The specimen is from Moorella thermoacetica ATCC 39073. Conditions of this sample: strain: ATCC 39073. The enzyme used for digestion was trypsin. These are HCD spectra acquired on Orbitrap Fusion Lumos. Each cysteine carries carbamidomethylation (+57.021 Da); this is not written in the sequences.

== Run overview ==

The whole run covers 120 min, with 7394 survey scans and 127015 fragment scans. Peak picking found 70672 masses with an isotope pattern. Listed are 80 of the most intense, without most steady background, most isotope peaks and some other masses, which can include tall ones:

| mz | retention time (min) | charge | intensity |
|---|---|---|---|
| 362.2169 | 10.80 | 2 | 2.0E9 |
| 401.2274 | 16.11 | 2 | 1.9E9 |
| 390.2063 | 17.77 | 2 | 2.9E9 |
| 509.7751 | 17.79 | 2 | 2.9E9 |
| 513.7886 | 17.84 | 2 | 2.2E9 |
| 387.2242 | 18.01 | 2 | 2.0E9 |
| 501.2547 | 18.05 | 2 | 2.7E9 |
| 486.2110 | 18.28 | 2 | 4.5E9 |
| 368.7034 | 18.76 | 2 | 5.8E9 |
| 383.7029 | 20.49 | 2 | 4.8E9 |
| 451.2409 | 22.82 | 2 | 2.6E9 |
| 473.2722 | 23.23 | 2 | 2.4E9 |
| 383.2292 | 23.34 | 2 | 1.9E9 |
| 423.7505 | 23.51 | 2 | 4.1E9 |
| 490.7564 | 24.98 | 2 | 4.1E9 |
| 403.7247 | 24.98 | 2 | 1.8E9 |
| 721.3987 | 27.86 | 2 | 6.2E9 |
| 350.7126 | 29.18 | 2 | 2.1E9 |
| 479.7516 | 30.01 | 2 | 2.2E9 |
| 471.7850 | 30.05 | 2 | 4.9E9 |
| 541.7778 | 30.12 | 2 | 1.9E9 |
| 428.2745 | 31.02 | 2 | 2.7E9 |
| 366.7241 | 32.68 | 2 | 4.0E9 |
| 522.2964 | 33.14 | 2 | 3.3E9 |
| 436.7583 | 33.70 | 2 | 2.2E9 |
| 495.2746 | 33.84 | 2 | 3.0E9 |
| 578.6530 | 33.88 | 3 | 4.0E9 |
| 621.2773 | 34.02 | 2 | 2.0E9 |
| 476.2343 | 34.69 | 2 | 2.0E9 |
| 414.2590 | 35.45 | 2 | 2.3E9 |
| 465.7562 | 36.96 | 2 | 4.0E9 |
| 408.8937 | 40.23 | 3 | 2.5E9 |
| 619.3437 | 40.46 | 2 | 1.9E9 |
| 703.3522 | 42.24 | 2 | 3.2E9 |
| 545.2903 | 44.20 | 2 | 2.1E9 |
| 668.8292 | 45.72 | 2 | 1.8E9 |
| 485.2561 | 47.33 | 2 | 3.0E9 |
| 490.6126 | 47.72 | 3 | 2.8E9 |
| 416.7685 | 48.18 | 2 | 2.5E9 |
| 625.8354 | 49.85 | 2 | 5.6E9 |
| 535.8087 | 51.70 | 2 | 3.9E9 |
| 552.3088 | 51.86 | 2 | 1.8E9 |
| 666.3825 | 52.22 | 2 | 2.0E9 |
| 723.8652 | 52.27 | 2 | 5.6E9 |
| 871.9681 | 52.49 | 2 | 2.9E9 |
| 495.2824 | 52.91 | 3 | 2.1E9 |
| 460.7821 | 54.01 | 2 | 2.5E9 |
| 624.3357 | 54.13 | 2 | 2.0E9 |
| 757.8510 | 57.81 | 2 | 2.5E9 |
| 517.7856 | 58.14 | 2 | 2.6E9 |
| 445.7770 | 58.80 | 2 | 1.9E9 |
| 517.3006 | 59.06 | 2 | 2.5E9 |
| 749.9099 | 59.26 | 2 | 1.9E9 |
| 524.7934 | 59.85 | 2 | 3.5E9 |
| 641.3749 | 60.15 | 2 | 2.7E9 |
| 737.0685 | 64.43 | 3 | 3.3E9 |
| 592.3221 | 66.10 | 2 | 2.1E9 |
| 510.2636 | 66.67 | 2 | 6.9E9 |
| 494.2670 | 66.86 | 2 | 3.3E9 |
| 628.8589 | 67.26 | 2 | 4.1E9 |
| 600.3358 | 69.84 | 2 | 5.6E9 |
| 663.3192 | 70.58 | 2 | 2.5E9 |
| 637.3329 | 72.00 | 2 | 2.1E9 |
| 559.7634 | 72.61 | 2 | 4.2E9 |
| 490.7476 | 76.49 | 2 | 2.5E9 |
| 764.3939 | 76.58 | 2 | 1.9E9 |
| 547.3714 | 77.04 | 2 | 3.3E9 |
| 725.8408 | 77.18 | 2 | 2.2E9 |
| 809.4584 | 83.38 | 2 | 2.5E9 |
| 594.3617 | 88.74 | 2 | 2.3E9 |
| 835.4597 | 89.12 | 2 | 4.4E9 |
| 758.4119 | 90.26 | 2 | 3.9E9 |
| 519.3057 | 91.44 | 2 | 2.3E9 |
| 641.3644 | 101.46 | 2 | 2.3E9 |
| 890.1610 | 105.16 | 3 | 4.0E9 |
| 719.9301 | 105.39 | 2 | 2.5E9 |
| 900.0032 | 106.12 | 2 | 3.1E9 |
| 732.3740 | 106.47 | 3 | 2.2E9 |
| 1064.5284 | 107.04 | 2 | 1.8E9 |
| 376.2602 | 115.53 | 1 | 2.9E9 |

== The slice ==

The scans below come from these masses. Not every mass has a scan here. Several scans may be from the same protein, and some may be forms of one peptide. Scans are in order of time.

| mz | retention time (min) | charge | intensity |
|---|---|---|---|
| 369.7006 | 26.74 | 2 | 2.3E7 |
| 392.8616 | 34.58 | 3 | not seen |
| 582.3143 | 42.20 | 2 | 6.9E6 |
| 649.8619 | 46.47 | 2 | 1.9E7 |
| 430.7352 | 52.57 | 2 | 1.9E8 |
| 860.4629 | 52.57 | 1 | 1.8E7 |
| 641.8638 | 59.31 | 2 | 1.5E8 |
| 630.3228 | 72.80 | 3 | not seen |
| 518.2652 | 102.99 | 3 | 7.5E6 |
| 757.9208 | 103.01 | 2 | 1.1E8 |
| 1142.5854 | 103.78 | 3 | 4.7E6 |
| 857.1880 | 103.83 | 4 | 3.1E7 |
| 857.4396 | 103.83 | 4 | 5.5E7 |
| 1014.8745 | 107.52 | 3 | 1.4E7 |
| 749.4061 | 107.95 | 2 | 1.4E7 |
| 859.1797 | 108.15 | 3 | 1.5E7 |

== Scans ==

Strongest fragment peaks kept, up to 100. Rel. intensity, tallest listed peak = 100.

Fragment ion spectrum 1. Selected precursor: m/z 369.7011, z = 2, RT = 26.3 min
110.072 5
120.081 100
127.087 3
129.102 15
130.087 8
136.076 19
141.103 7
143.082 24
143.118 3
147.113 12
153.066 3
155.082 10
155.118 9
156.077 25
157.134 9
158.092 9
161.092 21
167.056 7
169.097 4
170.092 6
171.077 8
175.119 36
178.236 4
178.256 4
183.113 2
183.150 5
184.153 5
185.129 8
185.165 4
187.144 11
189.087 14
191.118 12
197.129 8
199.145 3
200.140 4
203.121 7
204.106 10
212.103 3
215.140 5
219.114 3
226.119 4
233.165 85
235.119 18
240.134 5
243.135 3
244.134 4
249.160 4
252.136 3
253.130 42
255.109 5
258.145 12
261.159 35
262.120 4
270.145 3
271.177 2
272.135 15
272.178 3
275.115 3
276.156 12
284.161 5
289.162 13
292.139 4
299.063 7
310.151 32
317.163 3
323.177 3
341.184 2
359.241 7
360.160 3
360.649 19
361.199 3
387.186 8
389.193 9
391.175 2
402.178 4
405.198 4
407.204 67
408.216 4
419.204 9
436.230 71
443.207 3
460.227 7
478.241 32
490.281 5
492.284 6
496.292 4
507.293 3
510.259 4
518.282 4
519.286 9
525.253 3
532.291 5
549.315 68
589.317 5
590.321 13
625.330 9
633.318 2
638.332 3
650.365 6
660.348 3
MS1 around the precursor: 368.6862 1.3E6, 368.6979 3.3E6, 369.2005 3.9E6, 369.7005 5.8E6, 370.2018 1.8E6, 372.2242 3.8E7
Putative peptide: FLAPGPH (98%)
Protein: Glycine--tRNA ligase beta subunit (glyS, Q2RKV5)
Peak annotations:
156.077 y1
253.130 y2
310.151 y3
407.204 y4
204.106 y4^2
478.241 y5
261.159 b2
235.119 y2-18
292.139 y3-18
389.193 y4-18
233.165 a2
226.119 int APG
252.136 int PGP
110.072 Imm-H
120.081 Imm-F

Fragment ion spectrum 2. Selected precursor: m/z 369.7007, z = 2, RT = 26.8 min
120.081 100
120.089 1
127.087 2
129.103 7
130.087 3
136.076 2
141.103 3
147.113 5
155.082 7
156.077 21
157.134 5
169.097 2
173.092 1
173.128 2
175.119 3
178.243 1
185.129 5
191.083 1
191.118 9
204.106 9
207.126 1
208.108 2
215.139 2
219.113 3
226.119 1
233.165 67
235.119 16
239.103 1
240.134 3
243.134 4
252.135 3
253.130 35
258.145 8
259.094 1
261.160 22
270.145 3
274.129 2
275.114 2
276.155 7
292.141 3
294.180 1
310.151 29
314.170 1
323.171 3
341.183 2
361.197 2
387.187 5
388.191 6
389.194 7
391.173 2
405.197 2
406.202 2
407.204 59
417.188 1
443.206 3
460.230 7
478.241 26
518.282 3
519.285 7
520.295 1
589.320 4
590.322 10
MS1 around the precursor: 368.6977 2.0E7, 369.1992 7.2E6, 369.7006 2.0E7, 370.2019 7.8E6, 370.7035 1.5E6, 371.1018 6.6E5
The same precursor as scan 1 and at about the same time. The peaks in common include that scan's b2, y1, y2, y3, y4, y4^2 and y5.
Putative peptide: FLAPGPH (98%)
Protein: Glycine--tRNA ligase beta subunit (glyS, Q2RKV5)
Peak annotations:
156.077 y1
253.130 y2
310.151 y3
407.204 y4
204.106 y4^2
478.241 y5
261.160 b2
235.119 y2-18
292.141 y3-18
389.194 y4-18
233.165 a2
127.087 int PG-28
141.103 int AP-28
155.082 int PG
157.134 int LA-28
169.097 int AP
185.129 int LA
226.119 int APG
252.135 int PGP
323.171 int APGP
120.081 Imm-F

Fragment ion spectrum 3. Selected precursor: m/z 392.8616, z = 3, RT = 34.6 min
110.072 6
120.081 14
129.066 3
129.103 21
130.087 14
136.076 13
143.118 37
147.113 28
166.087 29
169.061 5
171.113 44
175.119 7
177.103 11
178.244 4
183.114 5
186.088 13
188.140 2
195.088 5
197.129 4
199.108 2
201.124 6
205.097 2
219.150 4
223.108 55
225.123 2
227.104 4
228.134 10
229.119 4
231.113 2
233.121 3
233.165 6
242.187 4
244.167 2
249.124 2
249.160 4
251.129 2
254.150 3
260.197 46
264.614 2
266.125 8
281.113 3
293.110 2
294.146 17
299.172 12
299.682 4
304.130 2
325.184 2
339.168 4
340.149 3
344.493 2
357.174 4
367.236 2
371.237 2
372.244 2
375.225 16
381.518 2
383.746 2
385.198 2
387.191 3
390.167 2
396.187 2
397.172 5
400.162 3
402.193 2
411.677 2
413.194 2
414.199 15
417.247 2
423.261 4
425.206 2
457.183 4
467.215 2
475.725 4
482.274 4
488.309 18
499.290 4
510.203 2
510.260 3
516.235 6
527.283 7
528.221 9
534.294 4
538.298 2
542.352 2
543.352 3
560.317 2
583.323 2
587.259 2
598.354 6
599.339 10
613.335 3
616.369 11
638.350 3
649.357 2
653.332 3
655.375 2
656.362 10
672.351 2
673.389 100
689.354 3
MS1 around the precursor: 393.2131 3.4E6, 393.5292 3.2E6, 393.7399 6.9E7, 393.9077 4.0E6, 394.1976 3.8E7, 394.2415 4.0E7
Putative peptide: AGHFDPEYLK (99%)
Protein: Glycine--tRNA ligase beta subunit (glyS, Q2RKV5)
Peak annotations:
147.113 y1
260.197 y2
423.261 y3
649.357 y5
325.184 y5^2
129.066 b2
266.125 b3
413.194 b4
528.221 b5
264.614 b5^2
129.103 y1-18
130.087 y1-17
242.187 y2-18
534.294 y4-18
385.198 a4
387.191 parent-17^3
390.167 int PEY
400.162 int HFD
457.183 int GHFD
110.072 Imm-H
120.081 Imm-F
136.076 Imm-Y

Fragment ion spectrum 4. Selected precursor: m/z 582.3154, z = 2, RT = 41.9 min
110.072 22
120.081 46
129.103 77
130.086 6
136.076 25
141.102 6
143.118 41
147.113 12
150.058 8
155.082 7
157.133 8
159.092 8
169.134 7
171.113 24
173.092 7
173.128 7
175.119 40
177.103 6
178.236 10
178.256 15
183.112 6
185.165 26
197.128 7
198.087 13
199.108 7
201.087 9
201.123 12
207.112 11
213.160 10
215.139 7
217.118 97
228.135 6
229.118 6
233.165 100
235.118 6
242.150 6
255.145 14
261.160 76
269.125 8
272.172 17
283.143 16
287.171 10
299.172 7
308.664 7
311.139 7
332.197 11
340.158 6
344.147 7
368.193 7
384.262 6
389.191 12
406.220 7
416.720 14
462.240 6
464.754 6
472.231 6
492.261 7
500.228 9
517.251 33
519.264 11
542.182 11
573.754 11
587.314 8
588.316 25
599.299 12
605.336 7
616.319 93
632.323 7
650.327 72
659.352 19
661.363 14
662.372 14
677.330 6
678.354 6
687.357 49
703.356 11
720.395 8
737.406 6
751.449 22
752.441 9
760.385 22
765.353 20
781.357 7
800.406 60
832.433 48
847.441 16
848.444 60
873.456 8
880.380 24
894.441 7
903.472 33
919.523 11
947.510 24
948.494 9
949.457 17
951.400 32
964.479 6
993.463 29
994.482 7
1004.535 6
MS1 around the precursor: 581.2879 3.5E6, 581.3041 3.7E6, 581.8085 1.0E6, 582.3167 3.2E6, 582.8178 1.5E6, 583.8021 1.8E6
Compared with scan 1, this peptide measures about 425.23 Da heavier. Recurring here: scan 1's b2. Moved by the same mass, divided by the ion's charge: scan 1's y2 to 678.354 (y6 here), y4 to 832.433 (y8 here), y4^2 to 416.720 (y8^2 here), y5 to 903.472 (y9 here).
Putative peptide: FLAPGPHQVPT (99%)
Protein: Glycine--tRNA ligase beta subunit (glyS, Q2RKV5)
Peak annotations:
217.118 y2
678.354 y6
368.193 y7^2
832.433 y8
416.720 y8^2
903.472 y9
261.160 b2
332.197 b3
848.444 b8
947.510 b9
199.108 y2-18
233.165 a2
389.191 int PGPH
517.251 int PGPHQ
616.319 int PGPHQV
110.072 Imm-H
120.081 Imm-F

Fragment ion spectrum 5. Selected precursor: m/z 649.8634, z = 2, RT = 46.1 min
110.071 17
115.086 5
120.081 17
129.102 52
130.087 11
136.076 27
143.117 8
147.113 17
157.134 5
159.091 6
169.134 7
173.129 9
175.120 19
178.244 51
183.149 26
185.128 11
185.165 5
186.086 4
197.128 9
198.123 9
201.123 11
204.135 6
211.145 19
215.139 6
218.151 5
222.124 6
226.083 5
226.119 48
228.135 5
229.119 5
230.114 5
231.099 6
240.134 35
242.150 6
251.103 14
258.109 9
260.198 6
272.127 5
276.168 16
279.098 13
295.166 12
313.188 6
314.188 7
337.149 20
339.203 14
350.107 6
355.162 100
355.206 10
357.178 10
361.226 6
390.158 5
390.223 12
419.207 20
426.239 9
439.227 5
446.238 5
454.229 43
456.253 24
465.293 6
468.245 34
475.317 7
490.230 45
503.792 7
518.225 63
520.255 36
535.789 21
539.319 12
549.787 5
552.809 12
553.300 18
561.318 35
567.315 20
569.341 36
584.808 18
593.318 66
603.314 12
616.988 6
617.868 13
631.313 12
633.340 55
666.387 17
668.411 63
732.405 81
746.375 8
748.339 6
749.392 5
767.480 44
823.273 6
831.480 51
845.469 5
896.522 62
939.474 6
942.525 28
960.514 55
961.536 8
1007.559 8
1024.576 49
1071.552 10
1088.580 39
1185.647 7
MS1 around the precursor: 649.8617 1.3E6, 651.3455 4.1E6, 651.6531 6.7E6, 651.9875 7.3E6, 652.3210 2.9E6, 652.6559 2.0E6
Putative peptide: LPQEVVITPM[Oxidation]R (99%)
Protein: Glycine--tRNA ligase beta subunit (glyS, Q2RKV5)
Peak annotations:
175.120 y1
419.207 y3
520.255 y4
633.340 y5
732.405 y6
831.480 y7
960.514 y8
1088.580 y9
1185.647 y10
593.318 y10^2
211.145 b2
339.203 b3
468.245 b4
567.315 b5
666.387 b6
355.206 y3-64
569.341 y5-64
668.411 y6-64
767.480 y7-64
896.522 y8-64
1024.576 y9-64
1071.552 y9-17
535.789 y9-18^2
561.318 y10-64^2
584.808 y10-17^2
183.149 a2
539.319 a5
337.149 int PQE-18
355.162 int PQE
357.178 int QEV
454.229 int PQEV
553.300 int PQEVV

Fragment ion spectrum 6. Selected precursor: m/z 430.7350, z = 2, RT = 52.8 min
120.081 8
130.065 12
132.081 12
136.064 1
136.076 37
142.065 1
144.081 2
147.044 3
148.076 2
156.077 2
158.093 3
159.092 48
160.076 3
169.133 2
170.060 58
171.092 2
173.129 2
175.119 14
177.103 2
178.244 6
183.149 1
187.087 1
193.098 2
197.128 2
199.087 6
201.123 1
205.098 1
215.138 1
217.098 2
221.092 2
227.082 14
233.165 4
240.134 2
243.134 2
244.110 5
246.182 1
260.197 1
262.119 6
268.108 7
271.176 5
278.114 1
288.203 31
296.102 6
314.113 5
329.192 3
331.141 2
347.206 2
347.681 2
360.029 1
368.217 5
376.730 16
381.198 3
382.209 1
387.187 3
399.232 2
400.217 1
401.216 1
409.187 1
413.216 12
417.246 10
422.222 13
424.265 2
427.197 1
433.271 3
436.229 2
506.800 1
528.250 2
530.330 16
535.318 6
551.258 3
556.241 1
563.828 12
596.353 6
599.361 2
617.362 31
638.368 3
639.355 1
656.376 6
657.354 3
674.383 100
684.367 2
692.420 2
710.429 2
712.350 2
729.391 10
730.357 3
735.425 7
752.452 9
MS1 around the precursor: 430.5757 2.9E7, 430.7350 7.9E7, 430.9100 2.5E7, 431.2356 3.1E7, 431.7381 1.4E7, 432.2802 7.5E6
Putative peptide: WGSLEIR (99%)
Protein: Glycine--tRNA ligase beta subunit (glyS, Q2RKV5)
Peak annotations:
175.119 y1
288.203 y2
417.246 y3
530.330 y4
617.362 y5
674.383 y6
244.110 b2
331.141 b3
158.093 y1-17
271.176 y2-17
399.232 y3-18
400.217 y3-17
656.376 y6-18
657.354 y6-17
422.222 parent-17^2
173.129 int SL-28
201.123 int SL
215.138 int LE-28
243.134 int LE
387.187 int GSLE
159.092 Imm-W

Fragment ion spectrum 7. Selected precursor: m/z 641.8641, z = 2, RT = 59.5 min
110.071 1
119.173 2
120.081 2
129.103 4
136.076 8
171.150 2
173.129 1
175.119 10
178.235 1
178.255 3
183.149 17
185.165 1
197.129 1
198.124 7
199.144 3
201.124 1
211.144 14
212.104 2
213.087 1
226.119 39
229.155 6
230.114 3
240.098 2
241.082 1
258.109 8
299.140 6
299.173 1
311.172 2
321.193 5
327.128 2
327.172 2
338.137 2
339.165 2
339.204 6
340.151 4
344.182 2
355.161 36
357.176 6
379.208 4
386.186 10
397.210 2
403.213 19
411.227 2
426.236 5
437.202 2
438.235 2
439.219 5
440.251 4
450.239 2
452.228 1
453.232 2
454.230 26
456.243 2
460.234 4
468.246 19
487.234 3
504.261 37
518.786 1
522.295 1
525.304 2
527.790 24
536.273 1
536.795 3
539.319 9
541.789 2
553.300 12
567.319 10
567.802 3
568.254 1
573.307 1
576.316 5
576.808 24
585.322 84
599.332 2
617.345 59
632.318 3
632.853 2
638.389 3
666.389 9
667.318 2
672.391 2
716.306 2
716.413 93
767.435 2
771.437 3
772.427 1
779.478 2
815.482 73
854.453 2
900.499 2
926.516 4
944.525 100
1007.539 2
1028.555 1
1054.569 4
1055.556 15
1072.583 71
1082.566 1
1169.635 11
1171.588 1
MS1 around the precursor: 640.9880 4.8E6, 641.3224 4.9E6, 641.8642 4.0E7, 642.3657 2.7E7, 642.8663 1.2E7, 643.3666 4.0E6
Compared with scan 5, the neutral mass is about 16.00 Da lighter. Recurring here: scan 5's b2, b3, b4, b5, b6 and y1. Shifted by that mass: scan 5's y3 to 403.213, y4 to 504.261, y5 to 617.345, y6 to 716.413, y7 to 815.482.
Putative peptide: LPQEVVITPMR (99%)
Protein: Glycine--tRNA ligase beta subunit (glyS, Q2RKV5)
Peak annotations:
175.119 y1
403.213 y3
504.261 y4
617.345 y5
716.413 y6
815.482 y7
944.525 y8
1072.583 y9
536.795 y9^2
1169.635 y10
585.322 y10^2
211.144 b2
339.204 b3
468.246 b4
567.319 b5
666.389 b6
386.186 y3-17
487.234 y4-17
599.332 y5-18
926.516 y8-18
1054.569 y9-18
1055.556 y9-17
527.790 y9-18^2
576.316 y10-18^2
576.808 y10-17^2
321.193 b3-18
450.239 b4-18
183.149 a2
440.251 a4
539.319 a5
638.389 a6
632.853 parent-18^2
171.150 int VV-28
198.124 int PQ-28
199.144 int VV
226.119 int PQ
230.114 int QE-28
240.098 int QE-18
258.109 int QE
339.165 int QEV-18
355.161 int PQE
357.176 int QEV
454.230 int PQEV
456.243 int QEVV
553.300 int PQEVV

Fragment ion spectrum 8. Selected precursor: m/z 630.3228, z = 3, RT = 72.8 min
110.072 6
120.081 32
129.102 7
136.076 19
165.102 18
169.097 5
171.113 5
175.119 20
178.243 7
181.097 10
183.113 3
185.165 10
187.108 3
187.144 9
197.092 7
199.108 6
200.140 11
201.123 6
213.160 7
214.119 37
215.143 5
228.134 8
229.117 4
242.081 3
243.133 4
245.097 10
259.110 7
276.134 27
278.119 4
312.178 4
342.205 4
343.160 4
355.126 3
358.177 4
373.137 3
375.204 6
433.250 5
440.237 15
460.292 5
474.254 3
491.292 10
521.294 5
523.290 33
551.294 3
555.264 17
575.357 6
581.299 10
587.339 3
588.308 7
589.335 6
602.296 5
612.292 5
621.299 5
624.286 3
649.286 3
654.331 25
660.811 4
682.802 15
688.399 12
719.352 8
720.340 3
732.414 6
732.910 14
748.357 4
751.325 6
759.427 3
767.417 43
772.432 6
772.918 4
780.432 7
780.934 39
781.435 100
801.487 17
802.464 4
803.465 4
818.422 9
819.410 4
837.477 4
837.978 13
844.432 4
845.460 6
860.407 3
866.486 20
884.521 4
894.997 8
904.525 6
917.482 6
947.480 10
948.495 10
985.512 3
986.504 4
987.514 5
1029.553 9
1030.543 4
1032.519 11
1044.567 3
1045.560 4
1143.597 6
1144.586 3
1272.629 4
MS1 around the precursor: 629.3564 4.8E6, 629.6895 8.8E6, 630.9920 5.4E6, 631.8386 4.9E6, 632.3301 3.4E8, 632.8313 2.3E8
Putative peptide: FQVLEENYVLVDQHR (99%)
Protein: Glycine--tRNA ligase beta subunit (glyS, Q2RKV5)
Peak annotations:
175.119 y1
312.178 y2
440.237 y3
555.264 y4
654.331 y5
767.417 y6
866.486 y7
1029.553 y8
1143.597 y9
1272.629 y10
581.299 y14^3
276.134 b2
375.204 b3
860.407 b7
259.110 b2-17
358.177 b3-17
342.205 int VLE
343.160 int VDQ
355.126 int EEN-18
373.137 int EEN
110.072 Imm-H
120.081 Imm-F
136.076 Imm-Y

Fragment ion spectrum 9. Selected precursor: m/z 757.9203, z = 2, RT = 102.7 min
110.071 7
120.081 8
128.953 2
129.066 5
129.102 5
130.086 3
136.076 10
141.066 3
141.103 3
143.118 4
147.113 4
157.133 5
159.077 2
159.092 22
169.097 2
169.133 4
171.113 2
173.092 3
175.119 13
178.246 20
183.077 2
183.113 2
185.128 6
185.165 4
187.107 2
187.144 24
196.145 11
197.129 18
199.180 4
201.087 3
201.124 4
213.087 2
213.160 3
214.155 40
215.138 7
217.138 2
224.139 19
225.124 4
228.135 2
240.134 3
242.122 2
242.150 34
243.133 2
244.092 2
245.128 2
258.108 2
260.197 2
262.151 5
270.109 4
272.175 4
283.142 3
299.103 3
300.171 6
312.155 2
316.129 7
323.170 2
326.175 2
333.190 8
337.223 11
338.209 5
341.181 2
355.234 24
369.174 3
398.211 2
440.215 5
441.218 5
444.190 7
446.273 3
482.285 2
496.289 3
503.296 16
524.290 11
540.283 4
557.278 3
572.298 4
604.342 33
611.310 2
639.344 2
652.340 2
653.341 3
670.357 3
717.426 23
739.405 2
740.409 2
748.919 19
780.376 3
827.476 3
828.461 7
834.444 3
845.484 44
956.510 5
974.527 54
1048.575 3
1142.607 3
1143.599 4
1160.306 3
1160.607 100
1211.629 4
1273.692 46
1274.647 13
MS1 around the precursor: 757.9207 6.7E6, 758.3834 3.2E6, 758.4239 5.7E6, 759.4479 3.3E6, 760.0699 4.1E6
Putative peptide: QLIWEQITGLASR (99%)
Protein: Glycine--tRNA ligase beta subunit (glyS, Q2RKV5)
Peak annotations:
175.119 y1
262.151 y2
333.190 y3
446.273 y4
503.296 y5
604.342 y6
717.426 y7
845.484 y8
974.527 y9
1160.607 y10
1273.692 y11
242.150 b2
355.234 b3
670.357 b5
827.476 y8-18
828.461 y8-17
956.510 y9-18
572.298 y10-17^2
224.139 b2-18
225.124 b2-17
337.223 b3-18
338.209 b3-17
524.290 b4-17
652.340 b5-18
214.155 a2
748.919 parent-18^2
141.066 int TG-18
143.118 int GL-28
157.133 int LA-28
159.077 int TG
171.113 int GL
185.128 int LA
187.144 int IT-28
197.129 int IT-18
215.138 int IT
258.108 int EQ
272.175 int IW-28
300.171 int IW
316.129 int WE
444.190 int WEQ
159.092 Imm-W

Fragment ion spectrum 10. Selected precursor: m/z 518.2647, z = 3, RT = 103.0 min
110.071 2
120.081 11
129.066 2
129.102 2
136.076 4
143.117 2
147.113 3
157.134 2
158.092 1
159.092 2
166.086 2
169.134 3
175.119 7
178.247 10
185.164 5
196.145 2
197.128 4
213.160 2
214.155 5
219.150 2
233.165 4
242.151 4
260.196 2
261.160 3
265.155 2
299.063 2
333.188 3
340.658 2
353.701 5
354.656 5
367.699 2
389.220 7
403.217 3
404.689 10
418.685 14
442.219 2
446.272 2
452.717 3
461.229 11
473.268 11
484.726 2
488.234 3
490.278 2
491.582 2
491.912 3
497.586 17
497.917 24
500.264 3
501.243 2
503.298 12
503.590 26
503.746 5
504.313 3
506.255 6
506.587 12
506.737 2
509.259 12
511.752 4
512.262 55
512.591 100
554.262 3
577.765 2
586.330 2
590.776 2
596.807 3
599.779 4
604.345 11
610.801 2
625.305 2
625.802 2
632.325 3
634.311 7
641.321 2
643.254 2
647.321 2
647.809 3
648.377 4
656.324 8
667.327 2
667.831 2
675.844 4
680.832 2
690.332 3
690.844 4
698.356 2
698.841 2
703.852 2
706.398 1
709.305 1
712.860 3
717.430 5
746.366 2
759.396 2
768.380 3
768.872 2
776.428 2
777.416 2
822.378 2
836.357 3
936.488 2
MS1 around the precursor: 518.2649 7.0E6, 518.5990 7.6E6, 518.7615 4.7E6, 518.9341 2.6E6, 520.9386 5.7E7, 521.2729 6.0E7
Against scan 9, this peptide measures about 37.95 Da heavier. Recurring here: that scan's b2, y1, y3, y4, y5, y6 and y7.
Putative peptide: QLIWEQITGLASR + a calcium ion in place of two protons (+37.947 Da) (site open) (90%)
Protein: Glycine--tRNA ligase beta subunit (glyS, Q2RKV5)
Peak annotations:
175.119 y1
333.188 y3
446.272 y4
503.298 y5
604.345 y6
717.430 y7
506.737 y9^2
599.779 y10^2
656.324 y11^2
712.860 y12^2
242.151 b2
836.357 b6
158.092 y1-17
586.330 y6-18
590.776 y10-18^2
647.321 y11-18^2
647.809 y11-17^2
703.852 y12-18^2
214.155 a2
512.262 parent-18^3
512.591 parent-17^3
159.092 Imm-W

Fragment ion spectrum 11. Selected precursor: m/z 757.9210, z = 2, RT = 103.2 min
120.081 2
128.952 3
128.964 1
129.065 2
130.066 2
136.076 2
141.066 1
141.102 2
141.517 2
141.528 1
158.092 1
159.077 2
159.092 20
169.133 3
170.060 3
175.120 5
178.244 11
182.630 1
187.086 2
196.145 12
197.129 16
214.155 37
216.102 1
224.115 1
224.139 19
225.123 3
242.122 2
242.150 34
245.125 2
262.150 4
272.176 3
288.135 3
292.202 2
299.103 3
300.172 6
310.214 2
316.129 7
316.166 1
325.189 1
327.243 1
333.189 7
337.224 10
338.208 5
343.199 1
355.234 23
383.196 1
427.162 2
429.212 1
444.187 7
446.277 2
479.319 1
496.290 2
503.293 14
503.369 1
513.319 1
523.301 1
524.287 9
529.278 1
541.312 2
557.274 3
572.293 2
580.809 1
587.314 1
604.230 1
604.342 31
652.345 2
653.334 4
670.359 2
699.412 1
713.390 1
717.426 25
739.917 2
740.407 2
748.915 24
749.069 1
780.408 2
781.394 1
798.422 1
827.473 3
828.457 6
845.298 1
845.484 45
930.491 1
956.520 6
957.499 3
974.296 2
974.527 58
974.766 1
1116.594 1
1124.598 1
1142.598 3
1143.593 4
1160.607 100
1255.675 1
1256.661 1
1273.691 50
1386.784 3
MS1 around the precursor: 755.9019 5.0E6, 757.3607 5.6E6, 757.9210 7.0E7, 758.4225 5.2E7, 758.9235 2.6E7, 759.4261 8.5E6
The same precursor as scan 9 and at about the same time. Recurring here: that scan's y4, y5, y6, y7, y8, y9, y10 and y11.
Putative peptide: QLIWEQITGLASR (99%)
Protein: Glycine--tRNA ligase beta subunit (glyS, Q2RKV5)
Peak annotations:
175.120 y1
262.150 y2
333.189 y3
446.277 y4
503.293 y5
604.342 y6
717.426 y7
845.484 y8
974.527 y9
1160.607 y10
580.809 y10^2
1273.691 y11
1386.784 y12
242.150 b2
355.234 b3
541.312 b4
670.359 b5
798.422 b6
158.092 y1-17
245.125 y2-17
316.166 y3-17
587.314 y6-17
699.412 y7-18
827.473 y8-18
828.457 y8-17
956.520 y9-18
957.499 y9-17
1142.598 y10-18
1143.593 y10-17
572.293 y10-17^2
1255.675 y11-18
1256.661 y11-17
224.139 b2-18
225.123 b2-17
337.224 b3-18
338.208 b3-17
523.301 b4-18
524.287 b4-17
652.345 b5-18
653.334 b5-17
780.408 b6-18
781.394 b6-17
214.155 a2
327.243 a3
513.319 a4
748.915 parent-18^2
141.066 int TG-18
159.077 int TG
272.176 int IW-28
288.135 int WE-28
300.172 int IW
316.129 int WE
325.189 int QIT-18
343.199 int QIT
429.212 int IWE
444.187 int WEQ
557.274 int IWEQ
159.092 Imm-W

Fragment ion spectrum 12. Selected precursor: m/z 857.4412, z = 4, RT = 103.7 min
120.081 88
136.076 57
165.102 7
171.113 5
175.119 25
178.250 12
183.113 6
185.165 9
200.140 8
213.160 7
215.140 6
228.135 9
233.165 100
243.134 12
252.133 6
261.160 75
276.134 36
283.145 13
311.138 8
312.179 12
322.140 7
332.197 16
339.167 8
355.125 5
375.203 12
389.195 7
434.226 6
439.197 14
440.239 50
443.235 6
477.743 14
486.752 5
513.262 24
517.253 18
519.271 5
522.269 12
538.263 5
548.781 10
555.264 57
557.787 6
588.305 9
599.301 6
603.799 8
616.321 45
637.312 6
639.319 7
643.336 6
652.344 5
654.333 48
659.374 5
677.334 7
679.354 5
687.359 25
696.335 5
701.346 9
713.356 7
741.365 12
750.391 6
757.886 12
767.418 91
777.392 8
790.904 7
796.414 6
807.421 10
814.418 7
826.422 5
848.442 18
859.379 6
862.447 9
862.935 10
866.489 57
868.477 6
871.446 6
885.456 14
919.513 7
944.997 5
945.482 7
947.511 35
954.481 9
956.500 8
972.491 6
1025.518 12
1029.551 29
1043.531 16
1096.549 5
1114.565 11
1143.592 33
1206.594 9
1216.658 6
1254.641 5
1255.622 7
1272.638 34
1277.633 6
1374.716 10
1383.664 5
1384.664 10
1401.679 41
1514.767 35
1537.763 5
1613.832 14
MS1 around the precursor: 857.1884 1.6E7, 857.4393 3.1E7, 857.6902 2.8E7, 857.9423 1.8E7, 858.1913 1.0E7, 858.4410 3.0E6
Putative peptide: FLAPGPHQVPTASAYFQVLEENYVLVDQHR at M+1 (99%)
Protein: Glycine--tRNA ligase beta subunit (glyS, Q2RKV5)
Peak annotations:
175.119 y1
312.179 y2
440.239 y3
555.264 y4
654.333 y5
767.418 y6
866.489 y7
1029.551 y8
1143.592 y9
1272.638 y10
1401.679 y11
701.346 y11^2
1514.767 y12
757.886 y12^2
1613.832 y13
807.421 y13^2
871.446 y14^2
261.160 b2
332.197 b3
848.442 b8
947.511 b9
1216.658 b12
652.344 b13^2
1374.716 b14
956.500 b18^2
637.312 y5-17
750.391 y6-17
375.203 y6-18^2
1383.664 y11-18
1384.664 y11-17
862.447 y14-18^2
862.935 y14-17^2
1096.549 y18-18^2
643.336 b13-18^2
679.354 b14-17^2
233.165 a2
919.513 a9
185.165 int VL-28
200.140 int QV-28
213.160 int VL
215.140 int LE-28
228.135 int QV
243.134 int LE
252.133 int PGP
276.134 int FQ
283.145 int YF-28
311.138 int YF
322.140 int SAY
389.195 int PGPH
439.197 int YFQ
517.253 int PGPHQ
616.321 int PGPHQV
120.081 Imm-F
136.076 Imm-Y

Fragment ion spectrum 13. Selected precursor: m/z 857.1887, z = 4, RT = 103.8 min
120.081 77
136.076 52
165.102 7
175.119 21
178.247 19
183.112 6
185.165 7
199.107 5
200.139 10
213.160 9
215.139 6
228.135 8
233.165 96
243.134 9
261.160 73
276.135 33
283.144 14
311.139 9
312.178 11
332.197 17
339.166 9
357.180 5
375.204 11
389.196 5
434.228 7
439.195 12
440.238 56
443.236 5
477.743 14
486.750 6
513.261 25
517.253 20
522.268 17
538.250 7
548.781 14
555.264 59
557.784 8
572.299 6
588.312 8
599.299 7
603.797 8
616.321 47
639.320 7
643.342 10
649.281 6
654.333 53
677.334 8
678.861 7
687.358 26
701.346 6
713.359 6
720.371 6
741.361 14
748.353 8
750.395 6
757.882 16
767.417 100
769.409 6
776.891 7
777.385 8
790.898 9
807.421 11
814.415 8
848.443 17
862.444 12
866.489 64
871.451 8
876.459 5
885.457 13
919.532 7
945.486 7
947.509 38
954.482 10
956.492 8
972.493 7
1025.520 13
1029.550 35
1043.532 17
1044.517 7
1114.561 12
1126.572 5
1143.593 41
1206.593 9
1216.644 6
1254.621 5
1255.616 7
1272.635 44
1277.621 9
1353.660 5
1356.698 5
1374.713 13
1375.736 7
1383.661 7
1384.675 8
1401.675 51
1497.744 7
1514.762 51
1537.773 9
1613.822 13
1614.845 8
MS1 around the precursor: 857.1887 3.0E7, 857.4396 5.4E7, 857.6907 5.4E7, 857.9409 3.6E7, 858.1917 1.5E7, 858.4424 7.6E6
Compared with scan 8, this peptide measures about 1536.78 Da heavier. The peaks in common include that scan's y3, y4, y5, y6, y7, y8, y9 and y10.
Putative peptide: FLAPGPHQVPTASAYFQVLEENYVLVDQHR (99%)
Protein: Glycine--tRNA ligase beta subunit (glyS, Q2RKV5)
Peak annotations:
175.119 y1
312.178 y2
440.238 y3
555.264 y4
654.333 y5
767.417 y6
866.489 y7
1029.550 y8
1143.593 y9
572.299 y9^2
1272.635 y10
1401.675 y11
701.346 y11^2
1514.762 y12
757.882 y12^2
1613.822 y13
807.421 y13^2
871.451 y14^2
261.160 b2
332.197 b3
848.443 b8
947.509 b9
1216.644 b12
1374.713 b14
1537.773 b15
956.492 b18^2
750.395 y6-17
375.204 y6-18^2
1126.572 y9-17
1254.621 y10-18
1255.616 y10-17
1383.661 y11-18
1497.744 y12-17
862.444 y14-18^2
643.342 b13-18^2
1356.698 b14-18
678.861 b14-18^2
233.165 a2
185.165 int VL-28
199.107 int PT
200.139 int QV-28
213.160 int VL
215.139 int LE-28
228.135 int QV
243.134 int LE
276.135 int FQ
283.144 int YF-28
311.139 int YF
357.180 int PTAS
389.196 int PGPH
439.195 int YFQ
517.253 int PGPHQ
616.321 int PGPHQV
120.081 Imm-F
136.076 Imm-Y
1384.675 y11-18 iso1

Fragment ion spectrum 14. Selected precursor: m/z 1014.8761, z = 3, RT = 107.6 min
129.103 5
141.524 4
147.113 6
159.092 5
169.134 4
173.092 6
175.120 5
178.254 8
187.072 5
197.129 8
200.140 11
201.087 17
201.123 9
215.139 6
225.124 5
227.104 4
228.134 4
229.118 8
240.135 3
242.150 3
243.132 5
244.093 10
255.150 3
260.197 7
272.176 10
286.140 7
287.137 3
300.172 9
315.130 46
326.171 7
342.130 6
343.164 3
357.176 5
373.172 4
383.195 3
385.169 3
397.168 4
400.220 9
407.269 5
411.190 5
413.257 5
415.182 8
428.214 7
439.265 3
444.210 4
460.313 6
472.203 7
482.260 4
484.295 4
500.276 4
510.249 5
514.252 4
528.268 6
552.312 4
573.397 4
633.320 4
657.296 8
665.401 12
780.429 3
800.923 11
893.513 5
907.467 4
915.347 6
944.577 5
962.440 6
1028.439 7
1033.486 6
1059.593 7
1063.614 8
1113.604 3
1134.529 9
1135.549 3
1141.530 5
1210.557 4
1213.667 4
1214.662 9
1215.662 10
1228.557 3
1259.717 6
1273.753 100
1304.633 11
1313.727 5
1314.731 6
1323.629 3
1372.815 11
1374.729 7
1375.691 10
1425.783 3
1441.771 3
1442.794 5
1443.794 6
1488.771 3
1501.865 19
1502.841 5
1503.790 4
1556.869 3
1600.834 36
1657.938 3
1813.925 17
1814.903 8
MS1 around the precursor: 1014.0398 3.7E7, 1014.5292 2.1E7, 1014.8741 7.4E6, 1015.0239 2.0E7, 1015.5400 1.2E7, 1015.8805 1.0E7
Putative peptide: WLLALFGSEVIPVELAGLTASNQTYGHR (90%)
Protein: Glycine--tRNA ligase beta subunit (glyS, Q2RKV5)
Peak annotations:
175.120 y1
633.320 y5
962.440 y8
1033.486 y9
1134.529 y10
1304.633 y12
1375.691 y13
1488.771 y14
1813.925 y17
907.467 y17^2
300.172 b2
413.257 b3
484.295 b4
514.252 y4-18
272.176 a2
159.092 Imm-W

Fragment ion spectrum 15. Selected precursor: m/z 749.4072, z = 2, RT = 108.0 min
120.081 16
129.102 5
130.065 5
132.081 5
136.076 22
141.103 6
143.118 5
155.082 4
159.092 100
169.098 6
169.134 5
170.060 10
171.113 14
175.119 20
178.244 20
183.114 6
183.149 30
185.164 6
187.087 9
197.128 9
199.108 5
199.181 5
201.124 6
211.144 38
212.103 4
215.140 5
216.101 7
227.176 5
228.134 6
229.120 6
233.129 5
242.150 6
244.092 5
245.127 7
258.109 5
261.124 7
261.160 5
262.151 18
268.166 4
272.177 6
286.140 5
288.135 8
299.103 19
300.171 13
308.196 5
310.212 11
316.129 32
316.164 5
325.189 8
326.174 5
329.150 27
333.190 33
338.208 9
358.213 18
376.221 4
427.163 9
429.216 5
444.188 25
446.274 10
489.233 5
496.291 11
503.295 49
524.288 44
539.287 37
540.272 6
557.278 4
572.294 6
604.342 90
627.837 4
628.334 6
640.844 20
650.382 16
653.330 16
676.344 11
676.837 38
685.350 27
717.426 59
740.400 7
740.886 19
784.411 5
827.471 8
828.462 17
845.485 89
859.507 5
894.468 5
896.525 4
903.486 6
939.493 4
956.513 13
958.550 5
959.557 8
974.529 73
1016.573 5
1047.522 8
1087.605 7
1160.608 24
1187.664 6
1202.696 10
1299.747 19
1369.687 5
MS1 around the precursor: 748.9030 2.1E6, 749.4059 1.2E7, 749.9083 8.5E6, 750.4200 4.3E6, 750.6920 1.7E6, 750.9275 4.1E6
Relative to scan 9, this peptide measures about 17.03 Da lighter. The peaks in common include that scan's y3, y4, y5, y6, y7, y8, y9 and y10. Shifted by that mass: that scan's b3 to 338.208, b5 to 653.330.
Putative peptide: [Gln->pyro-Glu]-QLIWEQITGLASR (99%)
Protein: Glycine--tRNA ligase beta subunit (glyS, Q2RKV5)
Peak annotations:
175.119 y1
262.151 y2
333.190 y3
446.274 y4
503.295 y5
604.342 y6
717.426 y7
845.485 y8
974.529 y9
1160.608 y10
338.208 b3
524.288 b4
653.330 b5
894.468 b7
245.127 y2-17
316.164 y3-17
827.471 y8-18
828.462 y8-17
956.513 y9-18
572.294 y10-17^2
197.128 a2
310.212 a3
496.291 a4
740.400 parent-18^2
143.118 int GL-28
171.113 int GL
199.181 int LI-28
215.140 int IT
227.176 int LI
242.150 int QI
258.109 int EQ
272.177 int IW-28
288.135 int WE-28
300.171 int IW
316.129 int WE
429.216 int IWE
444.188 int WEQ
159.092 Imm-W

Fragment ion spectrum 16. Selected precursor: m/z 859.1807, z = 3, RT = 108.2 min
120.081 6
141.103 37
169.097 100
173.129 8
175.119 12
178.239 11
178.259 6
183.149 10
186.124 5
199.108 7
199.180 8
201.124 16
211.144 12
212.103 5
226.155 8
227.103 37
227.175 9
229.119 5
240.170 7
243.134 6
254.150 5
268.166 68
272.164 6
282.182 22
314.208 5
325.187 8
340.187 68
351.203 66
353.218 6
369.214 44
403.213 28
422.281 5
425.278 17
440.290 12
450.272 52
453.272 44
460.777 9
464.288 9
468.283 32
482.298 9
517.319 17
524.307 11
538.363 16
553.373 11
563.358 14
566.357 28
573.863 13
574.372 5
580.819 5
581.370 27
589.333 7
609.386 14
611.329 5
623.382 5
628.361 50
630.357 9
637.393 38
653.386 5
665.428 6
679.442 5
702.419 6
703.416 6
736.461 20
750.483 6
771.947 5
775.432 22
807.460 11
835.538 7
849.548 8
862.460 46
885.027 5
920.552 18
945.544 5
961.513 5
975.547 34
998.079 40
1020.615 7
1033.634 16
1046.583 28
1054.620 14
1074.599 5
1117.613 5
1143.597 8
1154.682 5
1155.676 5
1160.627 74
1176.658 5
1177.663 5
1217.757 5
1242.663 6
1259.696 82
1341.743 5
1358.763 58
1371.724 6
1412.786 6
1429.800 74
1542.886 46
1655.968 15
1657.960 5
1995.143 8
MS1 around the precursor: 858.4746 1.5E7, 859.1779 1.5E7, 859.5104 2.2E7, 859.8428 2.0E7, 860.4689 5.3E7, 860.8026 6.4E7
Putative peptide: PAVTVLPELLLAVVNALSFPKPMR (90%)
Protein: Glycine--tRNA ligase beta subunit (glyS, Q2RKV5)
Peak annotations:
175.119 y1
403.213 y3
628.361 y5
775.432 y6
862.460 y7
975.547 y8
1046.583 y9
1160.627 y10
580.819 y10^2
1259.696 y11
630.357 y11^2
1358.763 y12
1429.800 y13
1542.886 y14
771.947 y14^2
1655.968 y15
885.027 y16^2
1995.143 y18
998.079 y18^2
1054.620 y19^2
1154.682 y21^2
169.097 b2
268.166 b3
369.214 b4
468.283 b5
581.370 b6
807.460 b8
920.552 b9
1033.634 b10
1217.757 b12
611.329 y5-17
1143.597 y10-17
1242.663 y11-17
1341.743 y12-17
1412.786 y13-17
351.203 b4-18
450.272 b5-18
563.358 b6-18
141.103 a2
240.170 a3
440.290 a5
553.373 a6
173.129 int VT-28
183.149 int LP-28
199.108 int PE-28
199.180 int LL-28
201.124 int VT
211.144 int LP
226.155 int PK
227.103 int PE
227.175 int LL
243.134 int EL
314.208 int TVL
340.187 int LPE
453.272 int LPEL
566.357 int PELLL
637.393 int PELLLA
120.081 Imm-F

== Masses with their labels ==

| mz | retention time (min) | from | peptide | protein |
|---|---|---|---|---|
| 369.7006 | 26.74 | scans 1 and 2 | FLAPGPH | glyS |
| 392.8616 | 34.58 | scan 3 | AGHFDPEYLK | glyS |
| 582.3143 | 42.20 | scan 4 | FLAPGPHQVPT | glyS |
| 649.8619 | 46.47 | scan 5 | LPQEVVITPM[Oxidation]R | glyS |
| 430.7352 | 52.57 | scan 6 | WGSLEIR | glyS |
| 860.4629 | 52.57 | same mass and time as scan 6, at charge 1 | WGSLEIR | glyS |
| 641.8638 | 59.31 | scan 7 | LPQEVVITPMR | glyS |
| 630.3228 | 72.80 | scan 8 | FQVLEENYVLVDQHR | glyS |
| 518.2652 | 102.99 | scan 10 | QLIWEQITGLASR + a calcium ion in place of two protons (+37.947 Da) (site open) | glyS |
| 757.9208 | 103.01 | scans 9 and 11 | QLIWEQITGLASR | glyS |
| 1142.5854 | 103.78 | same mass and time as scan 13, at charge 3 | FLAPGPHQVPTASAYFQVLEENYVLVDQHR | glyS |
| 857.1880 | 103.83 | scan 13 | FLAPGPHQVPTASAYFQVLEENYVLVDQHR | glyS |
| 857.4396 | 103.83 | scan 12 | FLAPGPHQVPTASAYFQVLEENYVLVDQHR at M+1 | glyS |
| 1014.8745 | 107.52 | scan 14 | WLLALFGSEVIPVELAGLTASNQTYGHR | glyS |
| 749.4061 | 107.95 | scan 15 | [Gln->pyro-Glu]-QLIWEQITGLASR | glyS |
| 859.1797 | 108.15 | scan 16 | PAVTVLPELLLAVVNALSFPKPMR | glyS |

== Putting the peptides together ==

- Scans 1, 2, 3, 4, 5, 6, 7, 8, 9, 10, 11, 12, 13, 14, 15 and 16: 10 peptides of Glycine--tRNA ligase beta subunit (glyS, Q2RKV5). These scans cover residues 125-155, 162-219, 222-234 and 260-280 of its 694 residues.